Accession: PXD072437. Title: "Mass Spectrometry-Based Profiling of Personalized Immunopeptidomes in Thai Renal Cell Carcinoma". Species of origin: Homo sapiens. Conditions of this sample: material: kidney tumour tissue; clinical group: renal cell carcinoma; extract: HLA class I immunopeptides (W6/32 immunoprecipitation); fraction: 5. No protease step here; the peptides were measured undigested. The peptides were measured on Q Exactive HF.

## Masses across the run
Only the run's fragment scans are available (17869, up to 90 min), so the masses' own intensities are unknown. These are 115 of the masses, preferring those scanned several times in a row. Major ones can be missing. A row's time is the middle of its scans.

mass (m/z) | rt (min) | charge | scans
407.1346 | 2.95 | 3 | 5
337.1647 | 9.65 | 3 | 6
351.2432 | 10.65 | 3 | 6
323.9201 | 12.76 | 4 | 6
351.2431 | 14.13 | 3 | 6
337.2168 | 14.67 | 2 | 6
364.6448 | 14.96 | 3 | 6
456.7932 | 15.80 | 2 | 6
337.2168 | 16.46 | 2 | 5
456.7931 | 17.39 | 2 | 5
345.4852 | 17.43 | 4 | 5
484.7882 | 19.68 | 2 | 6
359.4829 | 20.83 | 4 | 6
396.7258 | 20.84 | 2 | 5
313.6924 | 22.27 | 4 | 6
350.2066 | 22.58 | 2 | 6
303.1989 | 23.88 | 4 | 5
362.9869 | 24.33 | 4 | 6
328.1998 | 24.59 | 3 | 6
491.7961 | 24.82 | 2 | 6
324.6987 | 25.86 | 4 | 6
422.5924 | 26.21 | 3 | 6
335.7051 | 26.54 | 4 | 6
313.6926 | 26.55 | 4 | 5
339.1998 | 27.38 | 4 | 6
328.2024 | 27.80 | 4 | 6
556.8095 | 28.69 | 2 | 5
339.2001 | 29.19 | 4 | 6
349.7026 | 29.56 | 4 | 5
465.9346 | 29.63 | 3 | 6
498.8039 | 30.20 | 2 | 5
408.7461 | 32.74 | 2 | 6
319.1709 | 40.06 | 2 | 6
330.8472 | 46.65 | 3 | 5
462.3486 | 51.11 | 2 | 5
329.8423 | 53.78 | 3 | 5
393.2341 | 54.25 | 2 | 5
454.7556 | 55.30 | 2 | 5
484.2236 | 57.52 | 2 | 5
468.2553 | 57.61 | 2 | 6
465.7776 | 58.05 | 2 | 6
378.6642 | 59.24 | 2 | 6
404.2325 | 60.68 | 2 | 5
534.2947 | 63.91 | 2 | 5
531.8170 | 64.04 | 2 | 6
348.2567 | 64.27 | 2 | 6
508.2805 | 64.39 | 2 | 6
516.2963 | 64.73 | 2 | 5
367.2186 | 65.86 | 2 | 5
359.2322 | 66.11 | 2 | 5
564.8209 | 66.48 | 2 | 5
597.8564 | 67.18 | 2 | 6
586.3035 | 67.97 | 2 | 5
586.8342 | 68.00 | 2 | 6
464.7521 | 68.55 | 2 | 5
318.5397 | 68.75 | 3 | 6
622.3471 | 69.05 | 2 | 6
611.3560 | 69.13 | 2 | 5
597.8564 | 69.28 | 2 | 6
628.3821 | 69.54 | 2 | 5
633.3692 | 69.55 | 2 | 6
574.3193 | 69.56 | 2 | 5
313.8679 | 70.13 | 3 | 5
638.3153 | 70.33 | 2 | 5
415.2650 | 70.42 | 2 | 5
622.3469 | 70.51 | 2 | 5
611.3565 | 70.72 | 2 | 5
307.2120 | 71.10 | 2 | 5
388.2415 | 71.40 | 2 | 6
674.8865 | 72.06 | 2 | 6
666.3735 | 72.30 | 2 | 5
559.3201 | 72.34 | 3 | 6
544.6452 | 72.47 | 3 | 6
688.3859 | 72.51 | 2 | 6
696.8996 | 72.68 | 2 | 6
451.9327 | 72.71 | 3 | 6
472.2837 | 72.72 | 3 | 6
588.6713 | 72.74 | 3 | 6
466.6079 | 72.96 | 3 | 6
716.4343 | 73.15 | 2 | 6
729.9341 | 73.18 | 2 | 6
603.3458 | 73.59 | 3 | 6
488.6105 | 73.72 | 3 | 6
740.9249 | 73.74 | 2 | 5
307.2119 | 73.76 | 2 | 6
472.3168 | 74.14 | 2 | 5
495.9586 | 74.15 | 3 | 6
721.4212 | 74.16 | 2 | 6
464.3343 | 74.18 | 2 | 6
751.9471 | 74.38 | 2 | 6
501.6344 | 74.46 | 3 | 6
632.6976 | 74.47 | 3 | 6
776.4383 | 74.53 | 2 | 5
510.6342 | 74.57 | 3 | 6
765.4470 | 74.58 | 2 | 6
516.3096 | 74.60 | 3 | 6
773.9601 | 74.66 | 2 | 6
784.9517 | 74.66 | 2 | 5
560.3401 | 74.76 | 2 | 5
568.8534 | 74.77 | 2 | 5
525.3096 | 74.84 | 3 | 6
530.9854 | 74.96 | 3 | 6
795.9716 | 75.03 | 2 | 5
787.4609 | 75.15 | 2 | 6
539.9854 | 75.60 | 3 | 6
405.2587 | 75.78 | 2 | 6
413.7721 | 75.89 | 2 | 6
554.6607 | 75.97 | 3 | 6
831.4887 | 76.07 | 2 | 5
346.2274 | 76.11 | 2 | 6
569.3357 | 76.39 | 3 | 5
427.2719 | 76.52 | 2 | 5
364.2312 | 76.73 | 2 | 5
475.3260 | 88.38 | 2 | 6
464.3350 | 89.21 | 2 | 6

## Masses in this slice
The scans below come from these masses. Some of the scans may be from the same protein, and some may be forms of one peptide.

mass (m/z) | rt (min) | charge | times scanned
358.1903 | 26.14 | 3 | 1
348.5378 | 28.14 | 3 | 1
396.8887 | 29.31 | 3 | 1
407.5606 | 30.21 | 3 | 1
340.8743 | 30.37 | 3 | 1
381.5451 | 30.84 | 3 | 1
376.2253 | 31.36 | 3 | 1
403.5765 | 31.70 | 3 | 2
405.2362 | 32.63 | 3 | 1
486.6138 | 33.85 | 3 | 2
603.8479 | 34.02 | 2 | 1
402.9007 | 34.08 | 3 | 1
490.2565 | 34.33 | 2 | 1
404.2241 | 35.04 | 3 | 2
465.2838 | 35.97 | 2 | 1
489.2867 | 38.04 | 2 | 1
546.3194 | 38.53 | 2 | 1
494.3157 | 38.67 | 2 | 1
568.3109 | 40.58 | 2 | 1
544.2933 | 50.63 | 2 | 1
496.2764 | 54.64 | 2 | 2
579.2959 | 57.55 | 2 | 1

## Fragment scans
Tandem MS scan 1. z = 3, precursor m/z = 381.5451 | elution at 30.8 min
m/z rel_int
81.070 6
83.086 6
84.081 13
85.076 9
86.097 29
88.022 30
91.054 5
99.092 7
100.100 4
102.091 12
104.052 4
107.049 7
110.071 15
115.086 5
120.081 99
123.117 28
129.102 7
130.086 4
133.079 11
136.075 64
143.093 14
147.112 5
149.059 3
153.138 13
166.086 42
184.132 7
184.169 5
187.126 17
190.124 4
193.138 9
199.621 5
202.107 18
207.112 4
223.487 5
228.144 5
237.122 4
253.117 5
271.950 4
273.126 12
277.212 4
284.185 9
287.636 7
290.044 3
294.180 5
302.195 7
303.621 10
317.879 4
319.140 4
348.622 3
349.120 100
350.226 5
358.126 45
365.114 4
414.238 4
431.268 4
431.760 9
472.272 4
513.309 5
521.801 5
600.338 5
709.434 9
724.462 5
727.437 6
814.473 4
Hits: {"KRLDLTYSF": "fairly high"}
Peak labels: immonium F 120.081, immonium Y 136.075, y1 166.086, immonium L/I 86.097, immonium K-NH3 84.081, b6-H2O 709.434, b6 727.437, y2 253.117, b4 513.309

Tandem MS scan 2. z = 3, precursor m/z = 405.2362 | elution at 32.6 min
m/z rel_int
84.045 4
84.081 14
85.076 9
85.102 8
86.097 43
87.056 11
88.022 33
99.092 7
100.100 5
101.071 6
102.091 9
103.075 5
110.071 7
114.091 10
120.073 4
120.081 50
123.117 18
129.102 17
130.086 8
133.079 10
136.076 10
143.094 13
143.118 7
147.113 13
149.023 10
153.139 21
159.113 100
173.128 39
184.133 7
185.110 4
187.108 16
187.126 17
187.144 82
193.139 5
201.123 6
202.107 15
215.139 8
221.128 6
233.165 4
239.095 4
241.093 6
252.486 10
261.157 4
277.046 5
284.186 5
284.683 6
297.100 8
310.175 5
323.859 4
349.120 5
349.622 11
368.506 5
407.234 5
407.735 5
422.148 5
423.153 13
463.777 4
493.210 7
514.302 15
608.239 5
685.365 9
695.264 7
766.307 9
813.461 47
Hits: {"SVTISFRIYK": "fairly high"}
Peak labels: a2 159.113, immonium F 120.081, y6 813.461, immonium L/I 86.097, y1-H2O 129.102, b2 187.108, y8^2 514.302, immonium K-NH3 84.081, y1 147.113, immonium Y 136.076, y1-NH3 130.086, y2 310.175, y6^2 407.234, y7^2 463.777

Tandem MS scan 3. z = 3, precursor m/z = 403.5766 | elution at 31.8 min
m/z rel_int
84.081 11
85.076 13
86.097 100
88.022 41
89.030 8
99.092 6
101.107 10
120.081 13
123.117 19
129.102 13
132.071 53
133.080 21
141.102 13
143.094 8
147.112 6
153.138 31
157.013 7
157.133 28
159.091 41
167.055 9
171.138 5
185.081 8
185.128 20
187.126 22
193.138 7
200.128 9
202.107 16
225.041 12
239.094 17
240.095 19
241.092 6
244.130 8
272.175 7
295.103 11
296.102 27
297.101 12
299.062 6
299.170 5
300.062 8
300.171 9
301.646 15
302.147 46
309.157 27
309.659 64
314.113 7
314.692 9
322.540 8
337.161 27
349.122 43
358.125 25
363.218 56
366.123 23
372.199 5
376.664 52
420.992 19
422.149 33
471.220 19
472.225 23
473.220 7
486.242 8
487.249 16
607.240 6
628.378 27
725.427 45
Hits: {"IALWPPVREK": "low"}
Peak labels: immonium L/I 86.097, y6^2 363.218, y6 725.427, immonium W 159.091, a2 157.133, y5 628.378, b2 185.128, y1-H2O 129.102, immonium K-NH3 84.081, immonium K 101.107, y5^2 314.692, y1 147.112

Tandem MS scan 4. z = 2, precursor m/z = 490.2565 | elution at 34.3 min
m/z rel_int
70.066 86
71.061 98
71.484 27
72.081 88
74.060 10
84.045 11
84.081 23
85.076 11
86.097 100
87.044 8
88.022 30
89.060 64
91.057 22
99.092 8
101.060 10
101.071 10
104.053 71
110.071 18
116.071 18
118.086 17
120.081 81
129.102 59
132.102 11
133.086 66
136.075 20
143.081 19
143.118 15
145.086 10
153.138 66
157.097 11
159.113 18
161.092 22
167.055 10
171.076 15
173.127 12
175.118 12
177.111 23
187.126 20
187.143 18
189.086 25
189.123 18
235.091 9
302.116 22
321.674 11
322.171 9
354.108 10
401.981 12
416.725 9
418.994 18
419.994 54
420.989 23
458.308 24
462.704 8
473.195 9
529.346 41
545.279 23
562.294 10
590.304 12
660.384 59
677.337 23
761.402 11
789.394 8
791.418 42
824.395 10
Hits: {"STMMAGLLR": "high"}
Peak labels: immonium L/I 86.097, immonium M 104.053, y6 660.384, y7 791.418, y5 529.346, b2 189.086, y4 458.308, b3-H2O 302.116, a2 161.092, b2-H2O 171.076, y1 175.118, immonium T 74.060

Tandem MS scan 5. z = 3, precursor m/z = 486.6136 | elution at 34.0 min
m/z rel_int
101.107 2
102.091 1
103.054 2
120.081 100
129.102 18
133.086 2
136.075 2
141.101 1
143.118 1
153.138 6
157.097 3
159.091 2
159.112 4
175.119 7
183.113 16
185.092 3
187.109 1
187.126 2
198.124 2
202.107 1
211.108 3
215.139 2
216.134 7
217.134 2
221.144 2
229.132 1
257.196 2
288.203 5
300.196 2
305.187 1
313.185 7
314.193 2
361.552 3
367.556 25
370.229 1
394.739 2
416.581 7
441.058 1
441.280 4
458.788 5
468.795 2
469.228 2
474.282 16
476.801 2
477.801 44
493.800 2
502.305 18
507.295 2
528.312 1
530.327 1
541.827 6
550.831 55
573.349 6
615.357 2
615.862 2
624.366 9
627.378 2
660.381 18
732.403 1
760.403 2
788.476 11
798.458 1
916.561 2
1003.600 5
Hits: {"[Gln->pyro-Glu]-QVFPSKKSVWLR": "high"}
Peak labels: immonium F 120.081, y9^2 550.831, y9^3 367.556, y5 660.381, y8^2 502.305, y3 474.282, a2 183.113, y6 788.476, y10^2 624.366, y1 175.119, internal SK 216.134, y10^3 416.581, internal PSK 313.185, y4 573.349, y9-H2O^2 541.827, y2 288.203, y7^2 458.788, y8 1003.600, internal PSKK 441.280, internal SV-CO 159.112, internal PS 185.092, b2 211.108, internal PS-CO 157.097, internal KK 257.196, internal SK-H2O 198.124, internal PSKKSV 627.378, immonium W 159.091, y10-H2O^2 13C 615.862, y10-H2O^2 615.357, y6^2 394.739, immonium K 101.107, y3-NH3^2 229.132, internal SV 187.109, internal PSKKS 528.312

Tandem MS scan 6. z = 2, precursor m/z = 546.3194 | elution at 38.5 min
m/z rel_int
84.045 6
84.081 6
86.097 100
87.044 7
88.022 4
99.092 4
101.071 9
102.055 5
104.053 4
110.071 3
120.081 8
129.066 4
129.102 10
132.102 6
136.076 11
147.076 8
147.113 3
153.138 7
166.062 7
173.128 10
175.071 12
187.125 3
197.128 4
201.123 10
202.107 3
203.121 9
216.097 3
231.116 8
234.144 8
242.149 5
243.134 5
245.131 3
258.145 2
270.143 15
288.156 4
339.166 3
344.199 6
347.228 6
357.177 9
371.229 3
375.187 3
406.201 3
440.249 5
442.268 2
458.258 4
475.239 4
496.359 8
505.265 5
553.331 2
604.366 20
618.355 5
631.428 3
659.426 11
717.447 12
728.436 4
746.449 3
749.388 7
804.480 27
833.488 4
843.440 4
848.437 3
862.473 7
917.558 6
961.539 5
Hits: {"SSLSIGSIISK": "high"}
Peak labels: immonium L/I 86.097, y8 804.480, y6 604.366, b3-H2O 270.143, b2 175.071, y7 717.447, y1-H2O 129.102, internal SL-CO 173.128, internal SL 201.123, b4-H2O 357.177, y2 234.144, a2 147.076, y9 917.558, y3 347.228, immonium K-NH3 84.081, b3 288.156, internal LSIG 371.229, y1 147.113, b4 375.187, internal SIG 258.145

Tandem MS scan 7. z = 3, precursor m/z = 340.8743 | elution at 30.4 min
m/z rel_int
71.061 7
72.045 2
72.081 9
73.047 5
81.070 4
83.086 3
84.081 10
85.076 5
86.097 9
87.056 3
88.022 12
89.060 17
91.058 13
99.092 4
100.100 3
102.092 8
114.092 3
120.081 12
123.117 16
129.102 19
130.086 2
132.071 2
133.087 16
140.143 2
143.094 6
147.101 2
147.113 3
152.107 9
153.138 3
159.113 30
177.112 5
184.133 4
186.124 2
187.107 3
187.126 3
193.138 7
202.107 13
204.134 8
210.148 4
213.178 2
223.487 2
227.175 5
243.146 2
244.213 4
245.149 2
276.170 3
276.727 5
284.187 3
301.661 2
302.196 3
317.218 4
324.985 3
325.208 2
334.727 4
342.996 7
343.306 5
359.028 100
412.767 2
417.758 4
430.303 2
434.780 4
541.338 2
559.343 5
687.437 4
Hits: {"SVFKELLGK": "high"}
Peak labels: y3^2 159.113, y1-H2O 129.102, immonium F 120.081, immonium K-NH3 84.081, immonium V 72.081, immonium L/I 86.097, y2 204.134, y5 559.343, y3 317.218, y6 687.437, y7^2 417.758, b2 187.107, y1 147.113, y2-H2O 186.124, y5-H2O 541.338, y4 430.303, y1-NH3 130.086

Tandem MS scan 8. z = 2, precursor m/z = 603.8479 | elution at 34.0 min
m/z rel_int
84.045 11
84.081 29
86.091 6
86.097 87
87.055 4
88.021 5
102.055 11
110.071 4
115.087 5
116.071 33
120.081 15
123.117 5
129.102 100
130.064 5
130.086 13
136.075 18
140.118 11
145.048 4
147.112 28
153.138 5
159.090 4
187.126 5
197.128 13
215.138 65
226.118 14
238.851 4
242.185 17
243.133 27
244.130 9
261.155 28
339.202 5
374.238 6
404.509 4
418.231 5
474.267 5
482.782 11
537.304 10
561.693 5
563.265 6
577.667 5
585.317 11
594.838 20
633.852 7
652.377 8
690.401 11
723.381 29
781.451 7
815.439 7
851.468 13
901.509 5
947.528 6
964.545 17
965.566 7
Hits: {"EILKWYLNK": "high"}
Peak labels: y1-H2O 129.102, immonium L/I 86.097, a2 215.138, y5 723.381, immonium K-NH3 84.081, y1 147.112, y2 261.155, b2 243.133, precursor-H2O^2 594.838, immonium Y 136.075, internal LK 242.185, y6 851.468, y1-NH3 130.086, a1 102.055, immonium E-H2O 84.045, y7^2 482.782, y4 537.304, y2-NH3 244.130, b5-H2O 652.377, b6-H2O 815.439, y3 374.238, y7-NH3 947.528, y7-NH3^2 474.267, immonium W 159.090, immonium N 87.055

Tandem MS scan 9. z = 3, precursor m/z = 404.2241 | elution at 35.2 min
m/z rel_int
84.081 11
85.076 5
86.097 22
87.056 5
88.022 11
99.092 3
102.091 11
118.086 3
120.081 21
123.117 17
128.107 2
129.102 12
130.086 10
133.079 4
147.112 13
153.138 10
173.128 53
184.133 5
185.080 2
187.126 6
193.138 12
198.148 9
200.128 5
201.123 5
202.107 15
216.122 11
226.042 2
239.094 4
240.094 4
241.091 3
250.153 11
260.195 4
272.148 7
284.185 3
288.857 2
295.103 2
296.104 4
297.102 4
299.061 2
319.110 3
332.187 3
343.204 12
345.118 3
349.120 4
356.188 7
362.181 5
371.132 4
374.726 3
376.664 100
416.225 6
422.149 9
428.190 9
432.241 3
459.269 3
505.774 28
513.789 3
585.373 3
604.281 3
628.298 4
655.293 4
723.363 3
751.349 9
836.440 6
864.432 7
Hits: {"SLFDRQGFLK": "high"}
Peak labels: a2 173.128, y8^2 505.774, immonium L/I 86.097, immonium F 120.081, y1 147.112, y1-H2O 129.102, immonium K-NH3 84.081, y1-NH3 130.086, b2 201.123, y2 260.195, y6^2 374.726, y7^2 432.241

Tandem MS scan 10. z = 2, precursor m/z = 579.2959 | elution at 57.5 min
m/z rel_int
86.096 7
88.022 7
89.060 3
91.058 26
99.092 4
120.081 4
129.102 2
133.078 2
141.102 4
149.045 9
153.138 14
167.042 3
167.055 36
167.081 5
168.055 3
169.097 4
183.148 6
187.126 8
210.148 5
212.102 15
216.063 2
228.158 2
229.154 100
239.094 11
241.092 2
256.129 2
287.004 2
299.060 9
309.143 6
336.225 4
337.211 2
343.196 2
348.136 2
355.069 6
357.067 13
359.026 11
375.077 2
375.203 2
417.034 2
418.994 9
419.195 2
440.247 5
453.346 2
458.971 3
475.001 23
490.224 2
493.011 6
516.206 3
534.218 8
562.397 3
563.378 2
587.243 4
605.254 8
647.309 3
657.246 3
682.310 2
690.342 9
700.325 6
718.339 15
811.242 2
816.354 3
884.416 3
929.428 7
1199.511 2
Hits: {"APSFSDIPNPI": "high"}
Peak labels: y2 229.154, b7 718.339, a7 690.342, b6 605.254, internal PSFSD 534.218, b9 929.428, immonium L/I 86.096, b7-H2O 700.325, y4 440.247, immonium F 120.081, b2 169.097, a2 141.102, b6-H2O 587.243, b5 490.224, y3 343.196, b3 256.129

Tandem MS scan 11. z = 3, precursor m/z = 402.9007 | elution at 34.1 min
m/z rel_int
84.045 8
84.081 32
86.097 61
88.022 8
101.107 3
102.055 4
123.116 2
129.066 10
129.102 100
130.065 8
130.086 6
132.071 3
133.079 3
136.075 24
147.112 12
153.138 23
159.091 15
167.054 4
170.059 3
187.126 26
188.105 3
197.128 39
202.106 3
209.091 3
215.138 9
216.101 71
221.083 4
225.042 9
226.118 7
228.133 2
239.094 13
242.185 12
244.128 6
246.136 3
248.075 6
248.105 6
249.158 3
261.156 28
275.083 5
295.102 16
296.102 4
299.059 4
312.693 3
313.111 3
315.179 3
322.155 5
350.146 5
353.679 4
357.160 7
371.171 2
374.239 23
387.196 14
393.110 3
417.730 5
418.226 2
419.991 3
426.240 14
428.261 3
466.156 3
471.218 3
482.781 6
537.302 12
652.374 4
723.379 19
The same neutral mass as scan 8, at another charge and at about the same time. Shared peaks include that scan's y1, y2, y3, y4, y5 and y7^2.
Hits: {"EILKWYLNK": "high"}
Peak labels: y1-H2O 129.102, immonium L/I 86.097, immonium K-NH3 84.081, y2 261.156, immonium Y 136.075, y3 374.239, y5 723.379, immonium W 159.091, y6^2 426.240, y4 537.302, y1 147.112, a2 215.138, immonium E-H2O 84.045, y1-NH3 130.086, y7^2 482.781, y2-NH3 244.128, y6-NH3^2 417.730, b5-H2O 652.374, a1 102.055, y5-NH3^2 353.679, immonium K 101.107, internal LKW 428.261

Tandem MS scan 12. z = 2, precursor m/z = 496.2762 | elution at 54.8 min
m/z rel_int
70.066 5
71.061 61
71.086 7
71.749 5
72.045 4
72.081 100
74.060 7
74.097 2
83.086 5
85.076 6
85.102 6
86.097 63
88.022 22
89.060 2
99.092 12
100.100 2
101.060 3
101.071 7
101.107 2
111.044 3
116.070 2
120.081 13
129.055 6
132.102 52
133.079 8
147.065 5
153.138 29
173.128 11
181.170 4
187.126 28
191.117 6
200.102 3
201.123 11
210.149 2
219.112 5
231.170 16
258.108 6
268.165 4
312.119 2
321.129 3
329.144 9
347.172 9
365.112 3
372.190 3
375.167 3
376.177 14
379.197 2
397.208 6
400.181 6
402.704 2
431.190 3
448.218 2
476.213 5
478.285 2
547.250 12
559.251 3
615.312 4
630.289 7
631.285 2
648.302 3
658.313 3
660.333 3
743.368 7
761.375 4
Hits: {"FAQEALTVL": "high"}
Peak labels: immonium V 72.081, immonium L/I 86.097, y1 132.102, y2 231.170, immonium F 120.081, b5 547.250, internal TV-CO 173.128, internal TV 201.123, b3 347.172, internal AQE 329.144, immonium Q 101.071, b7-H2O 743.368, immonium T 74.060, internal QE 258.108, a2 191.117, internal AQEA 400.181, b2 219.112, b4 476.213, b7 761.375, b6 660.333, internal AQ 200.102, a4 448.218

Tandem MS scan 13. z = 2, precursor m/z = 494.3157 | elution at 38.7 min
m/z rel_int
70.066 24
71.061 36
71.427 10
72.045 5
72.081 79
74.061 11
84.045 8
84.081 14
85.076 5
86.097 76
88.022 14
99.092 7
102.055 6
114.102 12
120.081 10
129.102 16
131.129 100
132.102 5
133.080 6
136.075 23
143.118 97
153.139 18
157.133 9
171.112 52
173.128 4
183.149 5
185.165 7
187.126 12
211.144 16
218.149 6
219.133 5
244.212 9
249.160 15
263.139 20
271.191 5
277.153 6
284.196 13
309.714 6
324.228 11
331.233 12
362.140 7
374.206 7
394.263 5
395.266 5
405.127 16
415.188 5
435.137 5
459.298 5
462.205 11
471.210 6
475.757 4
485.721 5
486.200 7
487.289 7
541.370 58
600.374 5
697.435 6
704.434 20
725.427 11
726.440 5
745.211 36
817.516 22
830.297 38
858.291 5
Hits: {"AVLYPLIAK": "fairly high"}
Peak labels: a2 143.118, immonium V 72.081, immonium L/I 86.097, y5 541.370, b2 171.112, immonium P 70.066, immonium Y 136.075, y7 817.516, y6 704.434, internal PL 211.144, y1-H2O 129.102, internal LY-CO 249.160, immonium K-NH3 84.081, b3 284.196, y3 331.233, internal PLI 324.228, internal LYPL 487.289, internal LYP 374.206, internal LY 277.153, y2 218.149, internal PL-CO 183.149, internal PLIA 395.266, y5^2 271.191

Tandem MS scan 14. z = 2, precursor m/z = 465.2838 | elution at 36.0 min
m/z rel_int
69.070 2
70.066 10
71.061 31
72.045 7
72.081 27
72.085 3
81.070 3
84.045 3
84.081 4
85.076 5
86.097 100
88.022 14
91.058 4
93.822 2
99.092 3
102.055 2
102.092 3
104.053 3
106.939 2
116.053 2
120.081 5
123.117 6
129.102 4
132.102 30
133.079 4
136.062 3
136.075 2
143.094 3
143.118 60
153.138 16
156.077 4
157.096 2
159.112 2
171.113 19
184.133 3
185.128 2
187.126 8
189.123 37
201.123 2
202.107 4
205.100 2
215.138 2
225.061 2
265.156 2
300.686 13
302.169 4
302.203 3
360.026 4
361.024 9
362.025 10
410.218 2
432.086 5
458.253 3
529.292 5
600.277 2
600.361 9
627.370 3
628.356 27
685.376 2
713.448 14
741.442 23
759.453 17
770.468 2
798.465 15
Hits: {"AVMRAVIGI": "high"}
Peak labels: immonium L/I 86.097, a2 143.118, y2 189.123, y1 132.102, b6 628.356, immonium V 72.081, b7 741.442, b2 171.113, y7 759.453, b8 798.465, a7 713.448, a6 600.361, b5 529.292, b4 458.253, y3 302.203, immonium M 104.053, a8 770.468

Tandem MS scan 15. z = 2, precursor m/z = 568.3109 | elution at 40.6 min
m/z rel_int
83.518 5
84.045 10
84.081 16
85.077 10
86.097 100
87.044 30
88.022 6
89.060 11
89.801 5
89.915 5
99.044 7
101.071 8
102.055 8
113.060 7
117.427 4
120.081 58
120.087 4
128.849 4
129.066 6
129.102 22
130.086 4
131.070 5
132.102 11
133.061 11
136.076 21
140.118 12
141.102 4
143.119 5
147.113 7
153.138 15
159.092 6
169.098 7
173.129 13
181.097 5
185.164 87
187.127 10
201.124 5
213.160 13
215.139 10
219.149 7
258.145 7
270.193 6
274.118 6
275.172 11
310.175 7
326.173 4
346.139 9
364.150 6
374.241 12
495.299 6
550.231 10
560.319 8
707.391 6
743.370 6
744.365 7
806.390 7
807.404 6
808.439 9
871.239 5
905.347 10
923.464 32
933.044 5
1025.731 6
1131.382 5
Hits: {"VIDTFWVQK": "high"}
Peak labels: immonium L/I 86.097, a2 185.164, immonium F 120.081, y7 923.464, y1-H2O 129.102, immonium K-NH3 84.081, b2 213.160, y3 374.241, y2 275.172, immonium Q-NH3 84.045, internal DTFW 550.231, y6 808.439, internal DTF-H2O 346.139, y4 560.319, immonium Q 101.071, b3-H2O 310.175, b6-H2O 744.365, y1 147.113, y2-NH3 258.145, immonium W 159.092, y5 707.391, internal DTF 364.150, y1-NH3 130.086

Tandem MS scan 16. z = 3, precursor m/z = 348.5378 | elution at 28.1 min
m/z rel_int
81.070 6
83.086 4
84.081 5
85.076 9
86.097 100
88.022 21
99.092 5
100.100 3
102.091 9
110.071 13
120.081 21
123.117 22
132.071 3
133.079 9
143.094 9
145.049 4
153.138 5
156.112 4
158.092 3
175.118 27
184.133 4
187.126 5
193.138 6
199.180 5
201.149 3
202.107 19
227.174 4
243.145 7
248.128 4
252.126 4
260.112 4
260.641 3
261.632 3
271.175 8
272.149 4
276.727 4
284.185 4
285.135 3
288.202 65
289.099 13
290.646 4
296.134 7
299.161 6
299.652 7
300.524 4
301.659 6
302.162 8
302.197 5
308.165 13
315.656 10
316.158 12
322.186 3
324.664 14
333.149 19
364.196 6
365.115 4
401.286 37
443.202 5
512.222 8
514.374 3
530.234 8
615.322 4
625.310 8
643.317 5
Hits: {"GTHFSLILR": "high"}
Peak labels: immonium L/I 86.097, y2 288.202, y3 401.286, y1 175.118, immonium F 120.081, immonium H 110.071, b5 530.234, b6-H2O 625.310, y2-NH3 271.175, b5-H2O 512.222, b3 296.134, internal LI-CO 199.180, b4 443.202, b6 643.317, internal LI 227.174, a6 615.322, y1-NH3 158.092, y3^2 201.149, internal HF 285.135, y4 514.374

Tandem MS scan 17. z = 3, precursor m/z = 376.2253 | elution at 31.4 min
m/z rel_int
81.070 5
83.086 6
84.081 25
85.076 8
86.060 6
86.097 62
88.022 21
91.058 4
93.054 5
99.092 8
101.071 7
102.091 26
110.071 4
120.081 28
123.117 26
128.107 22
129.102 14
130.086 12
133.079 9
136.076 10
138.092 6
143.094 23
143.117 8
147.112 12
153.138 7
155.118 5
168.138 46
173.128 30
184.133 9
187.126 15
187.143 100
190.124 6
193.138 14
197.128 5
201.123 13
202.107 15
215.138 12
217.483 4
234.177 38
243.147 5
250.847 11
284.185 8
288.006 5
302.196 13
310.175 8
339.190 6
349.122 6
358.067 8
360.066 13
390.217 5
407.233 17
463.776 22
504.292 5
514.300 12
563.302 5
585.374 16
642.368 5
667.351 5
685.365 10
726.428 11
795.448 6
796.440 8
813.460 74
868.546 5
Relative to scan 2, this peptide measures about 87.03 Da lighter. Shared peaks include scan 2's y1, y2, y6, y6^2, y7^2 and y8^2.
Hits: {"VTISFRIYK": "high"}
Peak labels: y6 813.460, immonium L/I 86.097, a2 173.128, immonium F 120.081, immonium K-NH3 84.081, y7^2 463.776, y6^2 407.233, y1-H2O 129.102, b2 201.123, y8^2 514.300, y1-NH3 130.086, y1 147.112, y5 726.428, immonium Y 136.076, y6-NH3 796.440, y2 310.175, y6-H2O 795.448, internal ISFR 504.292

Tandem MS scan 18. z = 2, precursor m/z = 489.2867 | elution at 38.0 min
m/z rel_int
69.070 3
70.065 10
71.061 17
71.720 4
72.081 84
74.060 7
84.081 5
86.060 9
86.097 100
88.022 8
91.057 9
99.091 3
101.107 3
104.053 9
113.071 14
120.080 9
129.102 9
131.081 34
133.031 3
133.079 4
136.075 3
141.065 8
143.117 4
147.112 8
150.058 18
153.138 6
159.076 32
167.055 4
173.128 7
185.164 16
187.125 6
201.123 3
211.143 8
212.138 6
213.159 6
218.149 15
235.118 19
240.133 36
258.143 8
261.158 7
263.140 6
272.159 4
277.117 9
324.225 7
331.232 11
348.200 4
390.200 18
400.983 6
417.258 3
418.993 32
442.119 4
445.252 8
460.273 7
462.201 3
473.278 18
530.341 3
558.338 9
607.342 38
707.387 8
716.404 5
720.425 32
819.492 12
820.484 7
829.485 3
Hits: {"GTVLFEIAK": "high"}
Peak labels: immonium L/I 86.097, immonium V 72.081, y5 607.342, b3-H2O 240.133, a2 131.081, b2 159.076, y6 720.425, internal LFE 390.200, internal VL-CO 185.164, y2 218.149, y7 819.492, y3 331.232, y1-H2O 129.102, immonium F 120.080, internal FE 277.117, b3 258.143, y1 147.112, b2-H2O 141.065, y4 460.273, internal LF 261.158, immonium T 74.060, internal VL 213.159, immonium K-NH3 84.081, immonium K 101.107, y2-NH3 201.123

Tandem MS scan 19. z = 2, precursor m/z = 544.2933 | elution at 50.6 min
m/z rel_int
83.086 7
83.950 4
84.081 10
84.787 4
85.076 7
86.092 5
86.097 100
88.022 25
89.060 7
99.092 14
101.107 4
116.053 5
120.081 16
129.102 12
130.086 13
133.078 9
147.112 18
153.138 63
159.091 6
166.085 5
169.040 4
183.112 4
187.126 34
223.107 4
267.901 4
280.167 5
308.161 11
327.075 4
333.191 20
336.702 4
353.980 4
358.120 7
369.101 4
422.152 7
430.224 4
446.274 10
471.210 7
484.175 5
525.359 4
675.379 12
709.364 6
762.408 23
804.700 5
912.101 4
Hits: {"[Gln->pyro-Glu]-QTLSTQLWK": "high"}
Peak labels: immonium L/I 86.097, y6 762.408, y2 333.191, y1 147.112, y1-NH3 130.086, y1-H2O 129.102, y5 675.379, b3-H2O 308.161, immonium K-NH3 84.081, y3 446.274, immonium W 159.091, immonium K 101.107, internal LSTQ 430.224

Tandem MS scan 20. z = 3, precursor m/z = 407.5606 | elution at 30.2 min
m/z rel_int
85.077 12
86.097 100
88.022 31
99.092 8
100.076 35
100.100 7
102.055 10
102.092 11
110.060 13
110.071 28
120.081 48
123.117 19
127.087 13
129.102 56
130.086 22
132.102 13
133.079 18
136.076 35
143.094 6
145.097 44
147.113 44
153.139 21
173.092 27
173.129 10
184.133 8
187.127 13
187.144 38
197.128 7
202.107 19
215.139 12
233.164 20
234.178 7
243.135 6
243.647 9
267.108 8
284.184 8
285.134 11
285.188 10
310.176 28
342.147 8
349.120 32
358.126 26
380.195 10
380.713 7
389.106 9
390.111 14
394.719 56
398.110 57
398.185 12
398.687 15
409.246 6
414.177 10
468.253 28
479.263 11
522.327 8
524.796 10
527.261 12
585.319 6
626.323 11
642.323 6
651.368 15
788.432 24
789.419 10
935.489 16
Hits: {"ATIFHELVYK": "high"}
Peak labels: immonium L/I 86.097, y1-H2O 129.102, y6^2 394.719, immonium F 120.081, a2 145.097, y1 147.113, internal TI-CO 187.144, immonium Y 136.076, immonium H 110.071, y7^2 468.253, y2 310.176, b2 173.092, y6 788.432, y1-NH3 130.086, y5 651.368, internal IFHE 527.261, internal TI 215.139, internal FH 285.134, internal HELV 479.263, internal HEL 380.195, y8^2 524.796, immonium E 102.055, internal FHE 414.177, y4 522.327, internal HE 267.108, internal TI-H2O 197.128, internal EL 243.135, y3 409.246

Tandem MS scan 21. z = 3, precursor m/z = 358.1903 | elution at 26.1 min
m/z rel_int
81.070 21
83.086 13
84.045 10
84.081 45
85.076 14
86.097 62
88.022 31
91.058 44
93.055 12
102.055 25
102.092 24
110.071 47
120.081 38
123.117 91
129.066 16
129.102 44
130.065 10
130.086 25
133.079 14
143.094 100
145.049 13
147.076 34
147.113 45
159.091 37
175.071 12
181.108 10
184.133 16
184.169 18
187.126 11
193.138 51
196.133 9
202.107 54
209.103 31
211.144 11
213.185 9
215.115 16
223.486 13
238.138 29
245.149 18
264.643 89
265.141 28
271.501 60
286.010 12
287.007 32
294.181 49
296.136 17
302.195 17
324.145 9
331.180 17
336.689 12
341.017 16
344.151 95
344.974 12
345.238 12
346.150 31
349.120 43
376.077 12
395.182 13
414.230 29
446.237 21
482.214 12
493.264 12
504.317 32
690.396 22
Hits: {"SSAHWPIFK": "high"}
Peak labels: immonium L/I 86.097, y2 294.181, immonium H 110.071, immonium K-NH3 84.081, y1 147.113, y1-H2O 129.102, immonium F 120.081, immonium W 159.091, a2 147.076, y4 504.317, y6^2 414.230, y1-NH3 130.086, y5 690.396, internal SAH 296.136, internal AHW 395.182, b2 175.071, y8^2 493.264, internal SAHW 482.214

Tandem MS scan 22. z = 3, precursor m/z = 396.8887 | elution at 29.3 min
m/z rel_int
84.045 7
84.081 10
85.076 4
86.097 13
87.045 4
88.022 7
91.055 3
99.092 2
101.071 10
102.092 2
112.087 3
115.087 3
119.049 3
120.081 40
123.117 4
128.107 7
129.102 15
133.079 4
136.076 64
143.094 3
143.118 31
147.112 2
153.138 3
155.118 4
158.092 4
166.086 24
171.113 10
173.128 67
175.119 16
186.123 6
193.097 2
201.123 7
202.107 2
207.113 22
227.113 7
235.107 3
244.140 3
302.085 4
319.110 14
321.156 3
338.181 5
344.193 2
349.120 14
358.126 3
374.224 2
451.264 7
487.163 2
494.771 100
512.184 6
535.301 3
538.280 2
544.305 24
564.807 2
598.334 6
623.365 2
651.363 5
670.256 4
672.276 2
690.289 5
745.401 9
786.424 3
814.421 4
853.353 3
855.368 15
Hits: {"TVSRFFLYR": "high"}
Peak labels: y7^2 494.771, a2 173.128, immonium Y 136.076, immonium F 120.081, y8^2 544.305, y1 175.119, immonium L/I 86.097, y5 745.401, y3 451.264, b2 201.123, y4 598.334, y2 338.181, y1-NH3 158.092, y2-NH3 321.156, immonium R-NH3 112.087, y8-H2O^2 535.301, internal SR 244.140, internal SRFF 538.280

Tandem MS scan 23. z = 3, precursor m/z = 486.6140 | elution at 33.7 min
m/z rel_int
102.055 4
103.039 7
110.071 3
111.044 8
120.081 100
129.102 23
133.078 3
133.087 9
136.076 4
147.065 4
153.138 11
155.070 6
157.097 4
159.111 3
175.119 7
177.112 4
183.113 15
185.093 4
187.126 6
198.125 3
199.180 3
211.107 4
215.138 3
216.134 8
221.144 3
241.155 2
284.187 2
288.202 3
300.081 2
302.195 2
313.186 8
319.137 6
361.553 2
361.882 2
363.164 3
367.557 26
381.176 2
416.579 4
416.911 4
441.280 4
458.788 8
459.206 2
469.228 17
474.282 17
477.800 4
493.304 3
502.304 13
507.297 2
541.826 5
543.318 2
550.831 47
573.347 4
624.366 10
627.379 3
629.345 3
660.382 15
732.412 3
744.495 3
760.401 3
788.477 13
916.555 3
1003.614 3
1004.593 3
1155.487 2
Same precursor as scan 5 and at about the same time. Shared peaks include that scan's y5, y6, y7^2, y8^2, y9^2, y9^3, y10^2 and y10^3.
Hits: {"[Gln->pyro-Glu]-QVFPSKKSVWLR": "high"}
Peak labels: immonium F 120.081, y9^2 550.831, y9^3 367.557, y3 474.282, a2 183.113, y5 660.382, y6 788.477, y8^2 502.304, y10^2 624.366, internal SK 216.134, y7^2 458.788, internal PSK 313.186, y1 175.119, y9-H2O^2 541.826, b2 211.107, y10^3 13C 416.911, y4 573.347, internal PSKK 441.280, y10^3 416.579, internal PS-CO 157.097, internal PS 185.093, y2 288.202, y8-H2O^2 493.304, internal SK-H2O 198.125, internal PSKKSV 627.379

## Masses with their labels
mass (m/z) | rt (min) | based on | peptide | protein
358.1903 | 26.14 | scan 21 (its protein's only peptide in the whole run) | SSAHWPIFK | EIF3B (rests on one peptide)
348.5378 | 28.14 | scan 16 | GTHFSLILR | STAP2
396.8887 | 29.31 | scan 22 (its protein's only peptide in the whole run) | TVSRFFLYR | UTP4 (rests on one peptide)
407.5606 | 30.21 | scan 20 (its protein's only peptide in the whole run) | ATIFHELVYK | TBK1 (rests on one peptide)
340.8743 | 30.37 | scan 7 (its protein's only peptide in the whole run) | SVFKELLGK | ARHGAP4 (rests on one peptide)
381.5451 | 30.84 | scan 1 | KRLDLTYSF | HSPG2
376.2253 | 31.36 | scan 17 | VTISFRIYK | RTN3 (or a close relative)
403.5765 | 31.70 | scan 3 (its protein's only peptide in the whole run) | IALWPPVREK (uncertain) | TCAF1, if the peptide is right (rests on one peptide)
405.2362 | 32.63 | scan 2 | SVTISFRIYK | RTN3 (or a close relative)
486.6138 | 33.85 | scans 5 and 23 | [Gln->pyro-Glu]-QVFPSKKSVWLR | PRPF6
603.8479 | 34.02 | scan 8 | EILKWYLNK | YME1L1
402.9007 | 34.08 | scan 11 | EILKWYLNK | YME1L1
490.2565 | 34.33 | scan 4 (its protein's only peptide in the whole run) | STMMAGLLR | SHCBP1 (rests on one peptide)
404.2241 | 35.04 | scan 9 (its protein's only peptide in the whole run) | SLFDRQGFLK | DENND4C (rests on one peptide)
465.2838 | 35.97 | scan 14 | AVMRAVIGI | PRPF6
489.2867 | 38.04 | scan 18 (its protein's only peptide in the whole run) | GTVLFEIAK | UNC119B (rests on one peptide)
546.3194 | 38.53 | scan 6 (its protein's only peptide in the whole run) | SSLSIGSIISK | EVPL (rests on one peptide)
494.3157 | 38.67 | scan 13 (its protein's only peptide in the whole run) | AVLYPLIAK | SLC15A1 (rests on one peptide)
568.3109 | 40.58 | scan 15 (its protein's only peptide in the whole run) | VIDTFWVQK | ATP2B1 (rests on one peptide)
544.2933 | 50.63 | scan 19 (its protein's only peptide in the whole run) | [Gln->pyro-Glu]-QTLSTQLWK | SMAP1 (rests on one peptide)
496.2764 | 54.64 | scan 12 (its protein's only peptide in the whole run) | FAQEALTVL | PPP2R1A (rests on one peptide)
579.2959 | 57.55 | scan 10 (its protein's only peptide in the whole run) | APSFSDIPNPI | CSN1S1 of Bos taurus, a contaminant (rests on one peptide)

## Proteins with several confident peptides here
- Scans 2 and 17: 2 peptides of Reticulon-3 (RTN3, O95197). These scans cover residues 888-897 of its 1032 residues. Each could also come from a close relative.
- Scans 5, 14 and 23: 2 peptides of Pre-mRNA-processing factor 6 (PRPF6, O94906). These scans cover residues 524-532 and 568-579 of its 941 residues.